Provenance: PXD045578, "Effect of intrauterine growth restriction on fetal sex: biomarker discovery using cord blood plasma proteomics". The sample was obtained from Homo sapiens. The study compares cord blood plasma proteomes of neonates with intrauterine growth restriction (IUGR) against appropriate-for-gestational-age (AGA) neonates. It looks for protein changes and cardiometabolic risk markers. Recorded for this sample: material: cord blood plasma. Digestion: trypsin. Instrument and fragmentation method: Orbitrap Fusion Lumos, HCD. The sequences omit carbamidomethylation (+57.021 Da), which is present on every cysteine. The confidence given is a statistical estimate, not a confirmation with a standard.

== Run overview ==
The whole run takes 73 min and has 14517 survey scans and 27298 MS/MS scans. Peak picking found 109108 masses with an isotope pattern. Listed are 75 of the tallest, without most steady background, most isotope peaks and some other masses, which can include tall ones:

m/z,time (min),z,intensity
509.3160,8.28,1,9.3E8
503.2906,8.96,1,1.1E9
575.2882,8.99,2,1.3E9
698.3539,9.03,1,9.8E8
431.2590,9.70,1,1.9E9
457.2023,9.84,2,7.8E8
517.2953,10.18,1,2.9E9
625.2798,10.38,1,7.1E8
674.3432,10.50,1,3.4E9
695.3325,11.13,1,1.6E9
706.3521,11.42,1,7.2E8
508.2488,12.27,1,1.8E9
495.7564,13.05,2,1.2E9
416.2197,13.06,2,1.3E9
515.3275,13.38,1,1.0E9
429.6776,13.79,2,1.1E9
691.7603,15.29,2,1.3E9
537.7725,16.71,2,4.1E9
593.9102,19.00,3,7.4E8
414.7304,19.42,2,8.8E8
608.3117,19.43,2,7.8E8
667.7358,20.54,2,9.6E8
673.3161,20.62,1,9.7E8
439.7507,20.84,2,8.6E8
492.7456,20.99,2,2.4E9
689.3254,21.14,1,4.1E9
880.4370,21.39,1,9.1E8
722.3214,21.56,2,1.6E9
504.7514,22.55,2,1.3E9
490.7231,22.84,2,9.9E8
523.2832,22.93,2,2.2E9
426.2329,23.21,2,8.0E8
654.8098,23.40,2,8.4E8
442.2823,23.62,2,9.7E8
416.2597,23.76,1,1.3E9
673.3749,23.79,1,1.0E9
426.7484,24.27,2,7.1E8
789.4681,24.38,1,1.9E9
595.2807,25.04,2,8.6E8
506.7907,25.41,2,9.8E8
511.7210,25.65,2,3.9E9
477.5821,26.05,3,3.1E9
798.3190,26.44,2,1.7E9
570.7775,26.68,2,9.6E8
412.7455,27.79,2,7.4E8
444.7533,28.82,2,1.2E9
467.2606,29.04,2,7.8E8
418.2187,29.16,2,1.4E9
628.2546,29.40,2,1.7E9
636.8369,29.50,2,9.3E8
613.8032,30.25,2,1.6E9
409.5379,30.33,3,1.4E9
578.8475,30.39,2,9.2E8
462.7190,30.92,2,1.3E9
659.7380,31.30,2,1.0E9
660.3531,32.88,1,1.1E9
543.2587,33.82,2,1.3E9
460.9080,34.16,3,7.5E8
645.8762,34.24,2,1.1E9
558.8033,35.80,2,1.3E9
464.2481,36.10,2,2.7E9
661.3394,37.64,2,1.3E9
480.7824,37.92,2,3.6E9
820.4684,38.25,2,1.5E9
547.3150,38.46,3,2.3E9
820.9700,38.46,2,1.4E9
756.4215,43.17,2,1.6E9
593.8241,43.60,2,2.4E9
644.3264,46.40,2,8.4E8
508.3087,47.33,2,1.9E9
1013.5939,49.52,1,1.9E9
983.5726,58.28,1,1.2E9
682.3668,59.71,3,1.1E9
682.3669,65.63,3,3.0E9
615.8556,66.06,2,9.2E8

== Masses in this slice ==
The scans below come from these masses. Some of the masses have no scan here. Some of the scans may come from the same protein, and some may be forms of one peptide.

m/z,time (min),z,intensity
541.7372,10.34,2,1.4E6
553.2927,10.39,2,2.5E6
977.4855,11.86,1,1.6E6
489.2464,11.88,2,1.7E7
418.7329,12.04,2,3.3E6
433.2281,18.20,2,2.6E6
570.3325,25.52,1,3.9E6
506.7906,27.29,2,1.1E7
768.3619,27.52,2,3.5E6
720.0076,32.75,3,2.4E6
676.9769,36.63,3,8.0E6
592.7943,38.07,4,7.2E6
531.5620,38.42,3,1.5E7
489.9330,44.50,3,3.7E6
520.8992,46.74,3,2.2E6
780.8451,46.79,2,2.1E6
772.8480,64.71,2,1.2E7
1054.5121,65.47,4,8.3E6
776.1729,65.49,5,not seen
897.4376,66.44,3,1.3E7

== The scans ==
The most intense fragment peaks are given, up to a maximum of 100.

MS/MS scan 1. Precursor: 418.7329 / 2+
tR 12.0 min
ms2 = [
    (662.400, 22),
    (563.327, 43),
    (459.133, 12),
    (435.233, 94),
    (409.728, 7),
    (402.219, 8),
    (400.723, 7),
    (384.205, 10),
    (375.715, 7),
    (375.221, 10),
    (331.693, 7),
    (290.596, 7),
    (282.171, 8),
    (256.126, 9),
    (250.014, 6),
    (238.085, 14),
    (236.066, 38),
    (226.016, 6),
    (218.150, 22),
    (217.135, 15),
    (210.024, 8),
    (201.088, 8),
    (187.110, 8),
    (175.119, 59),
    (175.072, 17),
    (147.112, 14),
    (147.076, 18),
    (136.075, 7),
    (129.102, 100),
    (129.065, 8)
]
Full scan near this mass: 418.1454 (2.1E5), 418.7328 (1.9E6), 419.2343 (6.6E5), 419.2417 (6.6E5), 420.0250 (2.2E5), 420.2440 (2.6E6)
Fragment ions: 136.075 -> immonium Y | 147.076 -> a(2) | 175.072 -> b(2) | 175.119 -> y(1) | 187.110 -> internal SV | 256.126 -> b(3)-H2O | 282.171 -> y(4) 2+ | 375.221 -> y(6) 2+ | 409.728 -> prec-H2O 2+ | 435.233 -> y(3) | 563.327 -> y(4) | 662.400 -> y(5)
ID: SSVKPYR
Confidence: secure, 98%
Source protein: Fibrinogen beta chain (FGB, P02675)

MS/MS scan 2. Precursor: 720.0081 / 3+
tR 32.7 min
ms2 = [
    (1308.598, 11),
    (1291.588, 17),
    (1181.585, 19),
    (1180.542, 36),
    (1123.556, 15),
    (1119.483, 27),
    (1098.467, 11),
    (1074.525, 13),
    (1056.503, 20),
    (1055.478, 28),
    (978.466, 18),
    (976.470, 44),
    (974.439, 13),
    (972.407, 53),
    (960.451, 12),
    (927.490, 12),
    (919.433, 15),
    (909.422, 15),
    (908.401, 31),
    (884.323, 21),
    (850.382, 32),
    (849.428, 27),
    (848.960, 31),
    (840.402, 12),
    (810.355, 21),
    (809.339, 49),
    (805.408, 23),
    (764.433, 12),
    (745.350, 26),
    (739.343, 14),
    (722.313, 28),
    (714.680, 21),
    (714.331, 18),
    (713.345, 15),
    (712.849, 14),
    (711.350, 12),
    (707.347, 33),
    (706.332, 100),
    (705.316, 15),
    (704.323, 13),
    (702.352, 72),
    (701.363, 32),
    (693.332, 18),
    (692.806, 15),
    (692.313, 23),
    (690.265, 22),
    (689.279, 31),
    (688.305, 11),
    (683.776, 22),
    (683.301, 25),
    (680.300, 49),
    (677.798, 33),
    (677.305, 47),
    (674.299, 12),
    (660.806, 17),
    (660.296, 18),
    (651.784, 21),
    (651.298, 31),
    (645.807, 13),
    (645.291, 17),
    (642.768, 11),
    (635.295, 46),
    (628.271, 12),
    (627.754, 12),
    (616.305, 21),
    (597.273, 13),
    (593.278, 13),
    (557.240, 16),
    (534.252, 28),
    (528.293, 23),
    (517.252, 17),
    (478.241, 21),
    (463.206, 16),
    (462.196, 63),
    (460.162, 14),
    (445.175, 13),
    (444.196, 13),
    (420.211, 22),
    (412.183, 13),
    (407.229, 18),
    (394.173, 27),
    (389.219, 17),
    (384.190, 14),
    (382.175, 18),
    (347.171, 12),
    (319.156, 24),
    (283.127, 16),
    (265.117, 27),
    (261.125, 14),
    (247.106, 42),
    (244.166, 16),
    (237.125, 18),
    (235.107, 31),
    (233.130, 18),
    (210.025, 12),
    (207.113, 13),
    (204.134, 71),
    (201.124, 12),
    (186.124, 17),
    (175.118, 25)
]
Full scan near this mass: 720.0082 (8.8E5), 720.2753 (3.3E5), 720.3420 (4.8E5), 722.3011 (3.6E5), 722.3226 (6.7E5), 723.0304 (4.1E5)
Fragment ions: 186.124 -> y(2)-H2O | 204.134 -> y(2) | 319.156 -> y(3) | 347.171 -> b(2) | 389.219 -> internal PYK | 420.211 -> y(4) | 444.196 -> b(3)-H2O | 445.175 -> b(3)-NH3 | 462.196 -> b(3) | 534.252 -> y(5) | 635.295 -> y(6) | 645.807 -> y(13)-H2O 2+ | 677.305 -> b(11) 2+ | 706.332 -> y(7) | 714.331 -> prec-NH3 3+ | 722.313 -> b(5) | 805.408 -> y(8) | 840.402 -> y(16)-NH3 2+ | 919.433 -> y(9) | 960.451 -> b(7)-H2O | 976.470 -> y(10) | 978.466 -> b(7) | 1123.556 -> y(11) | 1180.542 -> y(12) | 1291.588 -> y(13)-NH3 | 1308.598 -> y(13)
ID: KW[Dioxidation]DPYKQGFGNVATNTDGK
Confidence: probable, 85%
Source protein: Fibrinogen beta chain (FGB, P02675)

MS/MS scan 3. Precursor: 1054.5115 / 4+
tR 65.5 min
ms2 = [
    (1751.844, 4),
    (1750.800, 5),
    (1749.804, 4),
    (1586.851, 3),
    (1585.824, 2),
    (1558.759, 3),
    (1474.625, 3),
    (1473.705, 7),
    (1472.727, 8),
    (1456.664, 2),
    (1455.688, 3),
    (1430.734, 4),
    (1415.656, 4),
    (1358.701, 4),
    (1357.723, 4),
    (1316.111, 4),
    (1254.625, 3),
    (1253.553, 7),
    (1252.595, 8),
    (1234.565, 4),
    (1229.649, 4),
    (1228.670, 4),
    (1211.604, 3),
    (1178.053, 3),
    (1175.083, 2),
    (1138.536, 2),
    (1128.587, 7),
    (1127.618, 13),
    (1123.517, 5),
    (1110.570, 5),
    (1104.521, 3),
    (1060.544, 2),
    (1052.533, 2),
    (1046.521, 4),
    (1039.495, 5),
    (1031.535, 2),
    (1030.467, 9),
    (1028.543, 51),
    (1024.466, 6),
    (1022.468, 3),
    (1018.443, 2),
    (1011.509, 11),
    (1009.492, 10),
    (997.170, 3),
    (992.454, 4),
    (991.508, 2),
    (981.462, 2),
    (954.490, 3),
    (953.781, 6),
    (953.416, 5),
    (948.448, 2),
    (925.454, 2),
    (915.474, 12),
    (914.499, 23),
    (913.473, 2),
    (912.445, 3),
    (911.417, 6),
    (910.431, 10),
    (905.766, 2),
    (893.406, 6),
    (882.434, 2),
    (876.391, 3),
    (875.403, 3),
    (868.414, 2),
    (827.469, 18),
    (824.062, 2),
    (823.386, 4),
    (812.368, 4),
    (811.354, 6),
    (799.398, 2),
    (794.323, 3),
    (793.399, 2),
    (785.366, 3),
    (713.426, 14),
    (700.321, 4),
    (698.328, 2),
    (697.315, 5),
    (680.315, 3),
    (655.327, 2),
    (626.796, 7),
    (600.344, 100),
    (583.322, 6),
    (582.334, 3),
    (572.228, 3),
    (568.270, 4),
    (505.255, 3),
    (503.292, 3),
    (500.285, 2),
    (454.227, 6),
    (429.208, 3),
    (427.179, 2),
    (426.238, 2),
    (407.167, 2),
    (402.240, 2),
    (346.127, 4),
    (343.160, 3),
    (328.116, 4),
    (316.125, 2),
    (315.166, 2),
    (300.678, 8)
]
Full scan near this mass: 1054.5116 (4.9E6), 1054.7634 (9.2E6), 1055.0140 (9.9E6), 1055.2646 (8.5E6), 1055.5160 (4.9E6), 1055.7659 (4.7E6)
Fragment ions: 300.678 -> y(5) 2+ | 315.166 -> internal TVN | 316.125 -> internal NSN | 328.116 -> internal DET-H2O | 343.160 -> internal ENV | 346.127 -> internal DET | 402.240 -> y(3) | 429.208 -> internal NSNI | 454.227 -> b(4) | 503.292 -> y(4) | 505.255 -> b(9) 2+ | 568.270 -> b(5) | 582.334 -> y(5)-H2O | 583.322 -> y(5)-NH3 | 600.344 -> y(5) | 626.796 -> b(11) 2+ | 697.315 -> b(6) | 713.426 -> y(6) | 785.366 -> b(20) 3+ | 793.399 -> y(14) 2+ | 794.323 -> b(7)-NH3 | 811.354 -> b(7) | 827.469 -> y(7) | 882.434 -> a(8) | 893.406 -> b(8)-NH3 | 910.431 -> b(8) | 914.499 -> y(8) | 992.454 -> b(9)-NH3 | 1009.492 -> b(9) | 1011.509 -> y(9)-NH3 | 1028.543 -> y(9) | 1104.521 -> b(19)-H2O 2+ | 1110.570 -> y(10)-NH3 | 1123.517 -> b(10) | 1127.618 -> y(10) | 1228.670 -> y(11) | 1234.565 -> b(11)-H2O | 1252.595 -> b(11) | 1254.625 -> y(32) 3+ | 1357.723 -> y(12) | 1415.656 -> b(12) | 1455.688 -> y(13)-NH3 | 1472.727 -> y(13) | 1473.705 -> y(25)-NH3 2+ | 1585.824 -> y(14) | 1751.844 -> b(30) 2+
ID: [Gln->pyro-Glu]-QVKDNENVVNEYSSELEKHQLYIDETVNSNIPTNLR
Confidence: secure, 99%
Source protein: Fibrinogen beta chain (FGB, P02675)

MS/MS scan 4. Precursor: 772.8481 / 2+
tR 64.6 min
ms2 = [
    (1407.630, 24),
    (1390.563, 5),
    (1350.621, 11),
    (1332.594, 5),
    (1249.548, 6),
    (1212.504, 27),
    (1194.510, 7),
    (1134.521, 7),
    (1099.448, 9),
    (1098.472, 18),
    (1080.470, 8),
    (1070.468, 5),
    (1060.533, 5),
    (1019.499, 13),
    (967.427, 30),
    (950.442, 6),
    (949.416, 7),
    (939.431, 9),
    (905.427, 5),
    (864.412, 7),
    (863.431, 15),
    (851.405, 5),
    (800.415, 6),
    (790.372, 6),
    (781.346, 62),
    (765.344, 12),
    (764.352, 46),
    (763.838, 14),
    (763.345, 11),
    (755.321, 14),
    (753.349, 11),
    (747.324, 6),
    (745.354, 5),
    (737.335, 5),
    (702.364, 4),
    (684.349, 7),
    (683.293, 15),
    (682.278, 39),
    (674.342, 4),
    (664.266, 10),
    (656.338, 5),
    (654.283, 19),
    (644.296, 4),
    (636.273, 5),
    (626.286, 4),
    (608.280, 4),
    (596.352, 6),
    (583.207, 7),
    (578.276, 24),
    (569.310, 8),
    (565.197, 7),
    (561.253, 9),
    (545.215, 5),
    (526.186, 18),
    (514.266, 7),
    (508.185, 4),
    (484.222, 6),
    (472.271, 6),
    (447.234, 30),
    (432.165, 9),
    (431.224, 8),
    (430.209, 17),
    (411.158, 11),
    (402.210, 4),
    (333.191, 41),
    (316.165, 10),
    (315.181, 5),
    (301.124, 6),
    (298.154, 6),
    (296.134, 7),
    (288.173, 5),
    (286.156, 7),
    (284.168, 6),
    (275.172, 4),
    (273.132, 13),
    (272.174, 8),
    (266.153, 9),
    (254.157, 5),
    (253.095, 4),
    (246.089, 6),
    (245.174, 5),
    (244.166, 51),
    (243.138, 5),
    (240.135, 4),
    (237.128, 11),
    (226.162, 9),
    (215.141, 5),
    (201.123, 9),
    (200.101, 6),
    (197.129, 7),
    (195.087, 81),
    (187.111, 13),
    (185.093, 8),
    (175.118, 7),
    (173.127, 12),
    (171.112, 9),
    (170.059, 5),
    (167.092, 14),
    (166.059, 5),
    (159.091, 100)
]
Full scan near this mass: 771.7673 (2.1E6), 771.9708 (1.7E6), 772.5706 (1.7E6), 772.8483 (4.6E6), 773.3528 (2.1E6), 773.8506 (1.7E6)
Fragment ions: 159.091 -> immonium W | 167.092 -> a(2) | 195.087 -> b(2) | 246.089 -> internal MN | 286.156 -> internal VW | 296.134 -> b(3) | 315.181 -> y(2)-H2O | 316.165 -> y(2)-NH3 | 333.191 -> y(2) | 411.158 -> b(4) | 430.209 -> y(3)-NH3 | 432.165 -> internal WMN | 447.234 -> y(3) | 484.222 -> b(9) 2+ | 508.185 -> b(5)-H2O | 526.186 -> b(5) | 561.253 -> y(4)-NH3 | 565.197 -> b(6)-H2O | 578.276 -> y(4) | 583.207 -> b(6) | 654.283 -> a(7) | 664.266 -> b(7)-H2O | 682.278 -> b(7) | 747.324 -> y(5)-NH3 | 753.349 -> a(8) | 763.345 -> b(8)-H2O | 763.838 -> prec-H2O 2+ | 764.352 -> y(5) | 781.346 -> b(8) | 863.431 -> y(6) | 939.431 -> a(9) | 949.416 -> b(9)-H2O | 967.427 -> b(9) | 1019.499 -> y(8) | 1070.468 -> a(10) | 1080.470 -> b(10)-H2O | 1098.472 -> b(10) | 1134.521 -> y(9) | 1194.510 -> b(11)-H2O | 1212.504 -> b(11) | 1249.548 -> y(10) | 1332.594 -> y(11)-H2O | 1350.621 -> y(11) | 1407.630 -> y(12)
ID: HGTDDGVVWMNWK
Confidence: secure, 99%
Source protein: Fibrinogen beta chain (FGB, P02675)

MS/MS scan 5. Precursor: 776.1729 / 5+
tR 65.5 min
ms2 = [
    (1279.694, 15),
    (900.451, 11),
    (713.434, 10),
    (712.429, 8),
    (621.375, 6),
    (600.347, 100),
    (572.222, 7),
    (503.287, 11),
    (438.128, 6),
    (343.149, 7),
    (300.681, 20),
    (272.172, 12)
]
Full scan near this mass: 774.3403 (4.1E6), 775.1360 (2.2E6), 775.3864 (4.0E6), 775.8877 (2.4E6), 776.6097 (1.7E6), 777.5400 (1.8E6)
Compared with scan 3, the neutral mass is about 338.19 Da lighter. Shared peaks include scan 3's y(4), y(5), y(5) 2+ and y(6).
Fragment ions: 300.681 -> y(5) 2+ | 503.287 -> y(4) | 572.222 -> b(5) | 600.347 -> y(5) | 713.434 -> y(6)
ID: DNENVVNEYSSELEKHQLYIDETVNSNIPTNLR
Confidence: uncertain, 60%
Source protein: Fibrinogen beta chain (FGB, P02675), if the peptide is right

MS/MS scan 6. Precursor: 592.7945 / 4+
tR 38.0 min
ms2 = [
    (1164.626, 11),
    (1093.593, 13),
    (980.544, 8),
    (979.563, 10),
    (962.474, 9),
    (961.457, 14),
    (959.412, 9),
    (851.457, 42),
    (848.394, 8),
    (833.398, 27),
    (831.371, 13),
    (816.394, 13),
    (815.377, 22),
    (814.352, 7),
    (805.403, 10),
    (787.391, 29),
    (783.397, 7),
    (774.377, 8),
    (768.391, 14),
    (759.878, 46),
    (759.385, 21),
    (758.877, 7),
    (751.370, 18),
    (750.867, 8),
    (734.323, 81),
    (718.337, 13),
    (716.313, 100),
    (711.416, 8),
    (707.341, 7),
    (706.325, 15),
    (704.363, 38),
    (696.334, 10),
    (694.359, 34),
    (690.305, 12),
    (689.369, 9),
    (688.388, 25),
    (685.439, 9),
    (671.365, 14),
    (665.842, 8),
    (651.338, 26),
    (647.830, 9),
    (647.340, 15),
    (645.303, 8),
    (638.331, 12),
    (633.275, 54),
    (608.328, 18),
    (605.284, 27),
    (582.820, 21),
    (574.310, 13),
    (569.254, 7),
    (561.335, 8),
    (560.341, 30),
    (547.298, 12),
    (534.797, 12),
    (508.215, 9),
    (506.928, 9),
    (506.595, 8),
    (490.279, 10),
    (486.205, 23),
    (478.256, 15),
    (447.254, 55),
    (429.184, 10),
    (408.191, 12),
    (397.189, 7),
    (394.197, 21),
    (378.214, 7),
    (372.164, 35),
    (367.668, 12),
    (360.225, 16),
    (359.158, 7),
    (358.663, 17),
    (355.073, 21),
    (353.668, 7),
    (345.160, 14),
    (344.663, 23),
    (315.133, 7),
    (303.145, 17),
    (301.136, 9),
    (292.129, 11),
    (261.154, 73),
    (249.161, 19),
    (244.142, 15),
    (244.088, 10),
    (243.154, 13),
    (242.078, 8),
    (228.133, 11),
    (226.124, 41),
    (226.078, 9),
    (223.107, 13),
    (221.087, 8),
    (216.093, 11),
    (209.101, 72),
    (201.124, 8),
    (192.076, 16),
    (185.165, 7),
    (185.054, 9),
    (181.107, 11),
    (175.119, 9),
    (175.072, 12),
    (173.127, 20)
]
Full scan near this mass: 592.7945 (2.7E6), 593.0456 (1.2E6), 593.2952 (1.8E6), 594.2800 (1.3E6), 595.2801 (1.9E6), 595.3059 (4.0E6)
Fragment ions: 173.127 -> internal TV-CO | 181.107 -> a(2) | 201.124 -> internal TV | 209.101 -> b(2) | 228.133 -> internal VQ | 261.154 -> y(2) | 292.129 -> internal YQ | 358.663 -> b(7)-H2O 2+ | 360.225 -> y(3) | 367.668 -> b(7) 2+ | 372.164 -> b(3) | 408.191 -> b(8)-H2O 2+ | 429.184 -> b(4) | 447.254 -> y(4) | 486.205 -> b(5) | 490.279 -> y(8) 2+ | 547.298 -> y(9) 2+ | 560.341 -> y(5) | 574.310 -> y(10)-NH3 2+ | 582.820 -> y(10) 2+ | 605.284 -> a(6) | 633.275 -> b(6) | 638.331 -> y(11)-H2O 2+ | 647.340 -> y(11) 2+ | 671.365 -> y(6)-NH3 | 688.388 -> y(6) | 704.363 -> y(12) 2+ | 706.325 -> a(7) | 716.313 -> b(7)-H2O | 734.323 -> b(7) | 759.385 -> y(13)-H2O 2+ | 759.878 -> y(13)-NH3 2+ | 768.391 -> y(13) 2+ | 815.377 -> b(8)-H2O | 833.398 -> b(8) | 851.457 -> y(7) | 961.457 -> b(9) | 979.563 -> y(8) | 1093.593 -> y(9) | 1164.626 -> y(10)
ID: AHYGGFTVQNEANKYQISVNK
Confidence: secure, 99%
Source protein: Fibrinogen beta chain (FGB, P02675)

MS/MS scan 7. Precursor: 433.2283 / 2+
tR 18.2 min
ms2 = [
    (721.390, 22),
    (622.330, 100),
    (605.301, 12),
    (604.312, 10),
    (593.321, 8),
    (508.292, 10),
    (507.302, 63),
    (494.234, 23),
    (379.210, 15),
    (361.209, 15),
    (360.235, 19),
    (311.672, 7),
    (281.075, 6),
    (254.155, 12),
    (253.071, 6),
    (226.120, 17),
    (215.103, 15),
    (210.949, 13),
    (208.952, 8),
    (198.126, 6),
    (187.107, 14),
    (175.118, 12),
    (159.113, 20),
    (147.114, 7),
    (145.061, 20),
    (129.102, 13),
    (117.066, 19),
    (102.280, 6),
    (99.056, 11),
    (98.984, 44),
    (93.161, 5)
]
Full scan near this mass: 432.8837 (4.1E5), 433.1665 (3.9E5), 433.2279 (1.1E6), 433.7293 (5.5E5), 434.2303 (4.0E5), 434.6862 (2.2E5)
Fragment ions: 117.066 -> a(2) | 129.102 -> y(1)-H2O | 145.061 -> b(2) | 147.114 -> y(1) | 159.113 -> internal SV-CO | 187.107 -> internal SV | 215.103 -> internal VD | 226.120 -> b(3)-H2O | 254.155 -> y(4) 2+ | 311.672 -> y(5) 2+ | 360.235 -> y(3) | 361.209 -> y(6) 2+ | 507.302 -> y(4) | 604.312 -> y(5)-H2O | 605.301 -> y(5)-NH3 | 622.330 -> y(5) | 721.390 -> y(6)
ID: GSVDFGRK
Confidence: secure, 99%
Source protein: Fibrinogen beta chain (FGB, P02675)

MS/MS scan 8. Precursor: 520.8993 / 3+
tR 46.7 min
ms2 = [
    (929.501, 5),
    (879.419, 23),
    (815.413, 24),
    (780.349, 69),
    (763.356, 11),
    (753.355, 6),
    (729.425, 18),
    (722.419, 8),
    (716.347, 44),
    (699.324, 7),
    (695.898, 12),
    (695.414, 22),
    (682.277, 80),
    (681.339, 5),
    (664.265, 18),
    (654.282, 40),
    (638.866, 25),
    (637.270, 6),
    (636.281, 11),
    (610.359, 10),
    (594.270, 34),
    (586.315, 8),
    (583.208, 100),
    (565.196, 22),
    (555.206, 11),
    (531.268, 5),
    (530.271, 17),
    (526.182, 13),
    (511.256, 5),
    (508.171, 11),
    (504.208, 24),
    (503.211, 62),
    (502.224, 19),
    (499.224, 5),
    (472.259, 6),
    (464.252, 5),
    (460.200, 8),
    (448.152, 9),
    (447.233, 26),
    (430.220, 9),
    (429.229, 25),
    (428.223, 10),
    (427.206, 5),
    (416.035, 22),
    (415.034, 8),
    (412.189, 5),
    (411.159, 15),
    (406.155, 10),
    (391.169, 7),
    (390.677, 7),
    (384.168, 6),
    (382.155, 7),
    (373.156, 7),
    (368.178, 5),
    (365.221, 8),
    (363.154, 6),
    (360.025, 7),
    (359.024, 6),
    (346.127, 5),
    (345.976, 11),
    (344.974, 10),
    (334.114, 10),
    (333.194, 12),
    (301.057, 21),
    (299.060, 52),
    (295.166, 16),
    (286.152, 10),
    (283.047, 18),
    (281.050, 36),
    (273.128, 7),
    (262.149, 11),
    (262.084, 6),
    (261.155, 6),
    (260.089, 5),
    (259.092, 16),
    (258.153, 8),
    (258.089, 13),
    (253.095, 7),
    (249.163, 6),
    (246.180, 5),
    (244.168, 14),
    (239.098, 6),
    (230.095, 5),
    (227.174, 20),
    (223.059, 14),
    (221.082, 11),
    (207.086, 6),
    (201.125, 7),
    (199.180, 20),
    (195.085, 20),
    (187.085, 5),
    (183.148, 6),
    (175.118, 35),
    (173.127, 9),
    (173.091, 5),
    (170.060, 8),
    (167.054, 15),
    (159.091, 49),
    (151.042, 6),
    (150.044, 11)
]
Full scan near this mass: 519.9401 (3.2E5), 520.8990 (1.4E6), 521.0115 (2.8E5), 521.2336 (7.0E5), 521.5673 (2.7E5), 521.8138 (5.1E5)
Against scan 4, this peptide measures about 15.99 Da heavier. The peaks in common include scan 4's b(2), b(4), b(5), b(6), b(7), y(2) and y(3). Moved by the same mass: that scan's y(4) to 594.270, y(5) to 780.349, y(6) to 879.419.
Fragment ions: 159.091 -> immonium W | 195.085 -> b(2) | 333.194 -> y(2) | 390.677 -> y(5) 2+ | 411.159 -> b(4) | 447.233 -> y(3) | 508.171 -> b(5)-H2O | 526.182 -> b(5) | 530.271 -> y(4)-CH4SO | 565.196 -> b(6)-H2O | 583.208 -> b(6) | 594.270 -> y(4) | 654.282 -> a(7) | 664.265 -> b(7)-H2O | 682.277 -> b(7) | 716.347 -> y(5)-CH4SO | 780.349 -> y(5) | 815.413 -> y(6)-CH4SO | 879.419 -> y(6)
ID: HGTDDGVVWM[Oxidation]NWK
Confidence: secure, 99%
Source protein: Fibrinogen beta chain (FGB, P02675)

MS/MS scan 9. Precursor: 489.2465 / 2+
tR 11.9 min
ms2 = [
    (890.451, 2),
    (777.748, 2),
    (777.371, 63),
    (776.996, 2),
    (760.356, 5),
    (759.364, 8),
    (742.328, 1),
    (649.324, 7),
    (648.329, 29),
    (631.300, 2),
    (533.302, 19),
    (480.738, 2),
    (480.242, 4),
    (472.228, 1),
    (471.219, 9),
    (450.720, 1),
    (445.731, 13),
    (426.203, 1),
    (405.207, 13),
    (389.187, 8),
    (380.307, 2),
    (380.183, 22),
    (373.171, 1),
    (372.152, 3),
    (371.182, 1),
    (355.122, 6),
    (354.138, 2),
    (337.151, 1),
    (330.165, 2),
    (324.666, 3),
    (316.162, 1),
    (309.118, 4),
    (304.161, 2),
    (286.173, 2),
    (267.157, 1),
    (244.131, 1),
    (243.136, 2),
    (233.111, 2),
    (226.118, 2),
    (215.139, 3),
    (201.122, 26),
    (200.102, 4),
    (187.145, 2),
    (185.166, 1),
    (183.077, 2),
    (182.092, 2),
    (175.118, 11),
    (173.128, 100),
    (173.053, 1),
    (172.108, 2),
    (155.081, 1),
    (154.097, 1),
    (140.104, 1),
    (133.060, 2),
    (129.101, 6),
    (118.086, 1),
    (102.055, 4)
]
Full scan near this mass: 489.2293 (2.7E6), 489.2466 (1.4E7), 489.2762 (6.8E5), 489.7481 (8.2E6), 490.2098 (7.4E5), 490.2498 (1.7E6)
Fragment ions: 102.055 -> immonium E | 173.128 -> a(2) | 175.118 -> y(1) | 201.122 -> b(2) | 267.157 -> y(4) 2+ | 304.161 -> y(2) | 324.666 -> y(5) 2+ | 330.165 -> b(3) | 373.171 -> internal EDK | 380.183 -> y(6)-H2O 2+ | 389.187 -> y(6) 2+ | 405.207 -> y(3) | 445.731 -> y(7) 2+ | 480.242 -> prec-H2O 2+ | 480.738 -> prec-NH3 2+ | 533.302 -> y(4) | 631.300 -> y(5)-NH3 | 648.329 -> y(5) | 759.364 -> y(6)-H2O | 777.371 -> y(6) | 890.451 -> y(7)
ID: SLEDKTER
Confidence: secure, 99%
Source protein: Prothrombin (F2, P00734)

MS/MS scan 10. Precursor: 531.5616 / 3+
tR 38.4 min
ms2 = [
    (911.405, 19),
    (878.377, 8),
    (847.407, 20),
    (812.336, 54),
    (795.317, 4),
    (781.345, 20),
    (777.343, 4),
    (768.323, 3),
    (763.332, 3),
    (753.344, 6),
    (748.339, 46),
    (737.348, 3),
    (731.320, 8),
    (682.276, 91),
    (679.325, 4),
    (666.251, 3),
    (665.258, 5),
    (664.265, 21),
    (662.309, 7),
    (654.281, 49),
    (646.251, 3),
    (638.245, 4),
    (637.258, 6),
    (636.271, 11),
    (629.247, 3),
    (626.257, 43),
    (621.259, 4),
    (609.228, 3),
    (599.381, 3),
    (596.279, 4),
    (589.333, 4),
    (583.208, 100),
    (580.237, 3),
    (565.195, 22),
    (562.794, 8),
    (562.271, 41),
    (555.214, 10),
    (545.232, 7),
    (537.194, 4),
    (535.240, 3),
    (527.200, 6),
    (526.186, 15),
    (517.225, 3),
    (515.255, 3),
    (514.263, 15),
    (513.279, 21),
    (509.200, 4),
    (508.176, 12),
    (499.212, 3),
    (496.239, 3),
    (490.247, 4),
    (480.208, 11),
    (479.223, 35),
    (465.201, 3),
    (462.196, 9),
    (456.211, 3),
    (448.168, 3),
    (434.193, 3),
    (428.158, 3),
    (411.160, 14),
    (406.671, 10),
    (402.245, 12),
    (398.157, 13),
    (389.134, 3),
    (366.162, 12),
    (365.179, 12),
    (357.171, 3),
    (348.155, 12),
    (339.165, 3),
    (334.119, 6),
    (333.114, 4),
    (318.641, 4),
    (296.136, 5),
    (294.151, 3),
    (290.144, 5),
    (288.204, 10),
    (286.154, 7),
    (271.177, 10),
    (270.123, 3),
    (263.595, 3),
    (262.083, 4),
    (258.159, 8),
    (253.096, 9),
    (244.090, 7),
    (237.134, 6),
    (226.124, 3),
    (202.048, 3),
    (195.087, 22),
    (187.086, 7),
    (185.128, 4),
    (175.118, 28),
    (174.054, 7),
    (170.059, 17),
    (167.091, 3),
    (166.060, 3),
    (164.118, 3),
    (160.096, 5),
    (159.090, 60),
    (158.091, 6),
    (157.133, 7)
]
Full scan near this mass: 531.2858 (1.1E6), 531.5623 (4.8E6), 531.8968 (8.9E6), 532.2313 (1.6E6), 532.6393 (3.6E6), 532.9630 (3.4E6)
Compared with scan 8, the neutral mass is about 31.99 Da heavier. The peaks in common include scan 8's b(2), b(4), b(5), b(6) and b(7). Shifted by that mass, divided by the ion's charge: scan 8's y(2) to 365.179, y(3) to 479.223, y(4) to 626.257, y(5) to 812.336, y(5) 2+ to 406.671.
Fragment ions: 159.090 -> immonium W | 160.096 -> immonium W isotope | 167.091 -> a(2) | 195.087 -> b(2) | 258.159 -> internal VW-CO | 262.083 -> internal M[Oxidation]N | 263.595 -> b(5) 2+ | 286.154 -> internal VW | 296.136 -> b(3) | 334.119 -> internal WM[Oxidation] | 348.155 -> y(2)-NH3 | 365.179 -> y(2) | 398.157 -> y(5)-NH3 2+ | 406.671 -> y(5) 2+ | 411.160 -> b(4) | 462.196 -> y(3)-NH3 | 479.223 -> y(3) | 508.176 -> b(5)-H2O | 526.186 -> b(5) | 555.214 -> a(6) | 565.195 -> b(6)-H2O | 583.208 -> b(6) | 609.228 -> y(4)-NH3 | 626.257 -> y(4) | 654.281 -> a(7) | 664.265 -> b(7)-H2O | 682.276 -> b(7) | 748.339 -> y(5)-CH4SO | 753.344 -> a(8) | 763.332 -> b(8)-H2O | 781.345 -> b(8) | 812.336 -> y(5) | 847.407 -> y(6)-CH4SO | 911.405 -> y(6)
ID: HGTDDGVVWM[Oxidation]NW[Dioxidation]K
Confidence: probable, 90%
Source protein: Fibrinogen beta chain (FGB, P02675)

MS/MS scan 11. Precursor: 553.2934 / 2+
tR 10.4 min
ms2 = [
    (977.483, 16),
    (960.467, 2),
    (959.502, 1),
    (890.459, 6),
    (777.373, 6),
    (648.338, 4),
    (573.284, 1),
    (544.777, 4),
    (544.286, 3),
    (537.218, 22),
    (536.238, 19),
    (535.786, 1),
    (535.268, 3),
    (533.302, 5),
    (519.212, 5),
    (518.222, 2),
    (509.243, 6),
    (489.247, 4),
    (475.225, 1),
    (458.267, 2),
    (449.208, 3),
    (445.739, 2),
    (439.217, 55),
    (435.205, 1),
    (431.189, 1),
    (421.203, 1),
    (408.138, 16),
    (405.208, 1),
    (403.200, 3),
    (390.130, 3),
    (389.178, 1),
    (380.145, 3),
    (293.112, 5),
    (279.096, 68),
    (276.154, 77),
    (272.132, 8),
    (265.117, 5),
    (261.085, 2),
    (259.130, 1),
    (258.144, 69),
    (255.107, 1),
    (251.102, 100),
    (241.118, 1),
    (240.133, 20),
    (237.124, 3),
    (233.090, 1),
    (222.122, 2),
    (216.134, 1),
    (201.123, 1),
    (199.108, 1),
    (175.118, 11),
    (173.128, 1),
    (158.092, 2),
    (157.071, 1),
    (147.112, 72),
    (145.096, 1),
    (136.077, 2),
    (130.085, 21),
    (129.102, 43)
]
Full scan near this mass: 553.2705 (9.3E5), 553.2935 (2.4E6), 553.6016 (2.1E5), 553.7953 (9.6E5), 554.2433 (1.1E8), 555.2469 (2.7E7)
Fragment ions: none made
ID: not identified

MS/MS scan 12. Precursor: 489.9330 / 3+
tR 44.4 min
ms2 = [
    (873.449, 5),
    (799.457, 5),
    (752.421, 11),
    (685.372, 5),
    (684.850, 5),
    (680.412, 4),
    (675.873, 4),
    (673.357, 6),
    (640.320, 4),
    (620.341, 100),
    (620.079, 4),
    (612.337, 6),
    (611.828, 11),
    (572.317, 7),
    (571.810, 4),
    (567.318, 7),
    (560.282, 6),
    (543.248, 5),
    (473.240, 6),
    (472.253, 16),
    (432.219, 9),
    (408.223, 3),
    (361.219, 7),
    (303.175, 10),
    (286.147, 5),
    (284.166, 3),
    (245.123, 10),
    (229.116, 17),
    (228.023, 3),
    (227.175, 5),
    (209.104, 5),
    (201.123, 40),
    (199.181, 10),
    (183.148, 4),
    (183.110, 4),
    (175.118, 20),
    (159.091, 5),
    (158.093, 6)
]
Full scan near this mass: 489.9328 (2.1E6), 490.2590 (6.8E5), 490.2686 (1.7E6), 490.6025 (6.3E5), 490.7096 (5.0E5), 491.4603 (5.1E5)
Fragment ions: 158.093 -> y(1)-NH3 | 175.118 -> y(1) | 201.123 -> a(2) | 229.116 -> b(2) | 286.147 -> y(3)-NH3 | 303.175 -> y(3) | 432.219 -> y(4) | 543.248 -> y(5)-NH3 | 560.282 -> y(5) | 567.318 -> internal PLRAE | 571.810 -> y(10) 2+ | 611.828 -> b(11) 2+ | 620.341 -> y(11) 2+ | 673.357 -> y(6) | 684.850 -> y(12) 2+ | 873.449 -> y(8)
ID: VEPLRAELQEGAR
Confidence: secure, 99%
Source protein: Apolipoprotein A-I (APOA1, P02647)

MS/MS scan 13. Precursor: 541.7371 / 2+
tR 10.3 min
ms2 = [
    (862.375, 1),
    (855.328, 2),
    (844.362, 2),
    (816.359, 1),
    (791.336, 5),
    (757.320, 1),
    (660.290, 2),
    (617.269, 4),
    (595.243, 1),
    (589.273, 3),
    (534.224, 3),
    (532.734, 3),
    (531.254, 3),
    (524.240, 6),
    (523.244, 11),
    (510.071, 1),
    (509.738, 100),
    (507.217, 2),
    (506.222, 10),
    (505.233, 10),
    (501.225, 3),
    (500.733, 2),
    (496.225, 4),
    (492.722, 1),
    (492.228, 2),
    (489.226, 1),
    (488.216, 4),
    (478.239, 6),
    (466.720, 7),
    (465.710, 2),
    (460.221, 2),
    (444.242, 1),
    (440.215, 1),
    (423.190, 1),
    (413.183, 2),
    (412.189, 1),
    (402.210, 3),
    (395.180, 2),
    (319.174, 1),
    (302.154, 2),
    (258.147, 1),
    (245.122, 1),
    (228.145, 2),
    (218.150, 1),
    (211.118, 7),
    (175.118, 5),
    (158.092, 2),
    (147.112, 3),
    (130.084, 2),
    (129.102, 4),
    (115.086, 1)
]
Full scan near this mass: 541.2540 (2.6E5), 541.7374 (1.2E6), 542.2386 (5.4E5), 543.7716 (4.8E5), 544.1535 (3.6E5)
Fragment ions: 158.092 -> y(1)-NH3 | 175.118 -> y(1) | 211.118 -> b(2)-NH3 | 228.145 -> b(2) | 245.122 -> y(2)-NH3 | 319.174 -> y(3) | 402.210 -> y(4)-CH4SO | 506.222 -> y(8) 2+ | 509.738 -> prec-CH4SO 2+ | 532.734 -> prec-H2O 2+ | 589.273 -> a(5) | 595.243 -> y(5) | 617.269 -> b(5) | 660.290 -> y(6)-CH4SO | 791.336 -> y(7)-CH4SO | 844.362 -> b(8)-CH4SO | 855.328 -> y(7)
ID: ARMEEM[Oxidation]GSR
Confidence: secure, 99%
Source protein: Apolipoprotein E (APOE, P02649)

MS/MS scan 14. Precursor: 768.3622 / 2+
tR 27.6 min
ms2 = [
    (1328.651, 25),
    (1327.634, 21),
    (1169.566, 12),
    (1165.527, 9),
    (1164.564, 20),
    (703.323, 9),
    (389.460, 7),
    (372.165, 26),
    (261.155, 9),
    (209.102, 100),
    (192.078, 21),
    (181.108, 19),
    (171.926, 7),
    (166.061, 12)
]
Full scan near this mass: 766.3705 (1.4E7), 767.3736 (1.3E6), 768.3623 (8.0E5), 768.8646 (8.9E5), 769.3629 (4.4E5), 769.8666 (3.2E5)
Against scan 6, this peptide measures about 832.44 Da lighter. Recurring here: scan 6's b(2), b(3) and y(2).
Fragment ions: 181.108 -> a(2) | 209.102 -> b(2) | 261.155 -> y(2) | 372.165 -> b(3) | 1164.564 -> y(11) | 1327.634 -> y(12)
ID: AHYGGFTVQNEANK
Confidence: uncertain, 60%
Source protein: Fibrinogen beta chain (FGB, P02675), if the peptide is right

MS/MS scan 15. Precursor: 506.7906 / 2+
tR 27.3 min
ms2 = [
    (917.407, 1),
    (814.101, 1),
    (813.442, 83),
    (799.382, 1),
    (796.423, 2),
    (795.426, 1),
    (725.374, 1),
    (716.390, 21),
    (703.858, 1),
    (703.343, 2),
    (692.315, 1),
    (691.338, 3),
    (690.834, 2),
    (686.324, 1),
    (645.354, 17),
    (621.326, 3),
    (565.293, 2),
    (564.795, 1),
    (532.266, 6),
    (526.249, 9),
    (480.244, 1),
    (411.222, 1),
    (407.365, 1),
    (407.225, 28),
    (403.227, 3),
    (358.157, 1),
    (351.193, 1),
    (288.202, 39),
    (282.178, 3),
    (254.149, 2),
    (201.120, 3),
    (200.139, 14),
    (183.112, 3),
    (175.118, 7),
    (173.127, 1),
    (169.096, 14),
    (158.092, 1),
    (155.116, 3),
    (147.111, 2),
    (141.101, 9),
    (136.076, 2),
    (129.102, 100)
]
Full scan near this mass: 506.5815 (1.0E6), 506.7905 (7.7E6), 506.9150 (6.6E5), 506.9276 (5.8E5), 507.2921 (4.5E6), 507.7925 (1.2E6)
Fragment ions: 141.101 -> internal PA-CO | 158.092 -> y(1)-NH3 | 169.096 -> internal PA | 175.118 -> y(1) | 183.112 -> b(2)-NH3 | 200.139 -> b(2) | 282.178 -> internal PAL | 288.202 -> y(2) | 358.157 -> internal LED | 403.227 -> y(3) | 407.225 -> y(7) 2+ | 411.222 -> b(8)-NH3 2+ | 526.249 -> internal PALED | 532.266 -> y(4) | 645.354 -> y(5) | 716.390 -> y(6) | 725.374 -> b(7) | 795.426 -> y(7)-H2O | 796.423 -> y(7)-NH3 | 813.442 -> y(7)
ID: AKPALEDLR
Confidence: secure, 99%
Source protein: Apolipoprotein A-I (APOA1, P02647)

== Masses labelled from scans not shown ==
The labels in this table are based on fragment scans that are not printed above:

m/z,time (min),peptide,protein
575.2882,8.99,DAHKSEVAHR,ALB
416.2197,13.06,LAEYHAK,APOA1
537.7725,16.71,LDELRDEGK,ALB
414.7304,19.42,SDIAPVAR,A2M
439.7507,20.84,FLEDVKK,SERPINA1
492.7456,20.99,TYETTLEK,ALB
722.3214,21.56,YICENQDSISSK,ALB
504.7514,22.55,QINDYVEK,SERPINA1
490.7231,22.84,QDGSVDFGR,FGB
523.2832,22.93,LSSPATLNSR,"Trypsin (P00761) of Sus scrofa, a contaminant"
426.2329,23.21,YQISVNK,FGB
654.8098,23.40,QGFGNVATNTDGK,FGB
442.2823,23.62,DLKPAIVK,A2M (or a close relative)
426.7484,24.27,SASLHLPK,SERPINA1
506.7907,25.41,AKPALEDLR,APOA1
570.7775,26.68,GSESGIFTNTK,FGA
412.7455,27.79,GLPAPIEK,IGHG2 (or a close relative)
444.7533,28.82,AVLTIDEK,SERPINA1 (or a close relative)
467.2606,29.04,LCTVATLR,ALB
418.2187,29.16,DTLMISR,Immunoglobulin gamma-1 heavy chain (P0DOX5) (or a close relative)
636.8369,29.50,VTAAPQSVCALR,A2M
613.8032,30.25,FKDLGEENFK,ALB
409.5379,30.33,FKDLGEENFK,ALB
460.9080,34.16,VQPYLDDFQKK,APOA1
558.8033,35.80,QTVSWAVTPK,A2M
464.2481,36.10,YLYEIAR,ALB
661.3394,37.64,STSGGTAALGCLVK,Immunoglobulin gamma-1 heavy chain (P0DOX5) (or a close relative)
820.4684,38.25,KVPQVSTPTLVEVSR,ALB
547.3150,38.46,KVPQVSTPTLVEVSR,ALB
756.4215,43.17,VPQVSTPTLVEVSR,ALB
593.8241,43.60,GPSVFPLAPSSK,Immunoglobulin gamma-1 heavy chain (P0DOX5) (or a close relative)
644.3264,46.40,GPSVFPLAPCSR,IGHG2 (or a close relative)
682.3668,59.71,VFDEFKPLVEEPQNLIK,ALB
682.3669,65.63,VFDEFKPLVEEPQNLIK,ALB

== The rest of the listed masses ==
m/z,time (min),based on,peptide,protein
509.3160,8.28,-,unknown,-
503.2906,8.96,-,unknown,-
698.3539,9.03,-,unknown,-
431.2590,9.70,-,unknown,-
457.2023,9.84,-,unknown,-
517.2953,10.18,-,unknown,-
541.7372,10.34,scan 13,ARMEEM[Oxidation]GSR,APOE
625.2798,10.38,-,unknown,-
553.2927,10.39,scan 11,unknown,-
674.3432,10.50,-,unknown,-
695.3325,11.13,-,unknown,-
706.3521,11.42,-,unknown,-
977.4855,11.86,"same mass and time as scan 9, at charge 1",SLEDKTER,F2
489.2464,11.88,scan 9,SLEDKTER,F2
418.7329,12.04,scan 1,SSVKPYR,FGB
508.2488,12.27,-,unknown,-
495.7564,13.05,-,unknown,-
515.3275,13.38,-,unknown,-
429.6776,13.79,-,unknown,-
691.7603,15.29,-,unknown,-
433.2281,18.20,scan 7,GSVDFGRK,FGB
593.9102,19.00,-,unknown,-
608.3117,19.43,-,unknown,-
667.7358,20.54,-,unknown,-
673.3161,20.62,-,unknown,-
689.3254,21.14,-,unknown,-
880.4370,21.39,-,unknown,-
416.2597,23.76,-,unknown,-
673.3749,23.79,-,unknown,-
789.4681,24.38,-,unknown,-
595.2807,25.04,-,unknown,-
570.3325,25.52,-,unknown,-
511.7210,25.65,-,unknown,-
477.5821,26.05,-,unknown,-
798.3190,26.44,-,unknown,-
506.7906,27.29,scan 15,AKPALEDLR,APOA1
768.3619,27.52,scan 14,AHYGGFTVQNEANK (uncertain),"FGB, if the peptide is right"
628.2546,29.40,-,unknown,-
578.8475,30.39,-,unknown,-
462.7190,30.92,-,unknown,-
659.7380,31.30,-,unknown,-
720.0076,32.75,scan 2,KW[Dioxidation]DPYKQGFGNVATNTDGK,FGB
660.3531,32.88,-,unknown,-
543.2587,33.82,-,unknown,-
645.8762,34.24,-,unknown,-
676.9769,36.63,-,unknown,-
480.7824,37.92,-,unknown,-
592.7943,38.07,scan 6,AHYGGFTVQNEANKYQISVNK,FGB
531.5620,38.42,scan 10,HGTDDGVVWM[Oxidation]NW[Dioxidation]K,FGB
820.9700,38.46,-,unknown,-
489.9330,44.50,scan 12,VEPLRAELQEGAR,APOA1
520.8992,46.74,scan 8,HGTDDGVVWM[Oxidation]NWK,FGB
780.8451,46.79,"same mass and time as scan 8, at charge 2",HGTDDGVVWM[Oxidation]NWK,FGB
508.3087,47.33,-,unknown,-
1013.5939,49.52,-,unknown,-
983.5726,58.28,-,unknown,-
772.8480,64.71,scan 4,HGTDDGVVWMNWK,FGB
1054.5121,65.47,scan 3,[Gln->pyro-Glu]-QVKDNENVVNEYSSELEKHQLYIDETVNSNIPTNLR,FGB
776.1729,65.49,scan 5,DNENVVNEYSSELEKHQLYIDETVNSNIPTNLR (uncertain),"FGB, if the peptide is right"
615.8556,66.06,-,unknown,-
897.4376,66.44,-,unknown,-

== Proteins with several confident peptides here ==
- Scans 1, 2, 3, 4, 6, 7, 8 and 10: 6 peptides of Fibrinogen beta chain (FGB, P02675). These scans cover residues 161-196, 261-267, 288-313, 354-374 and 459-471 of its 491 residues. Scans 5 and 14 may belong here too.
- Scans 12 and 15: 2 peptides of Apolipoprotein A-I (APOA1, P02647). These scans cover residues 143-155 and 231-239 of its 267 residues.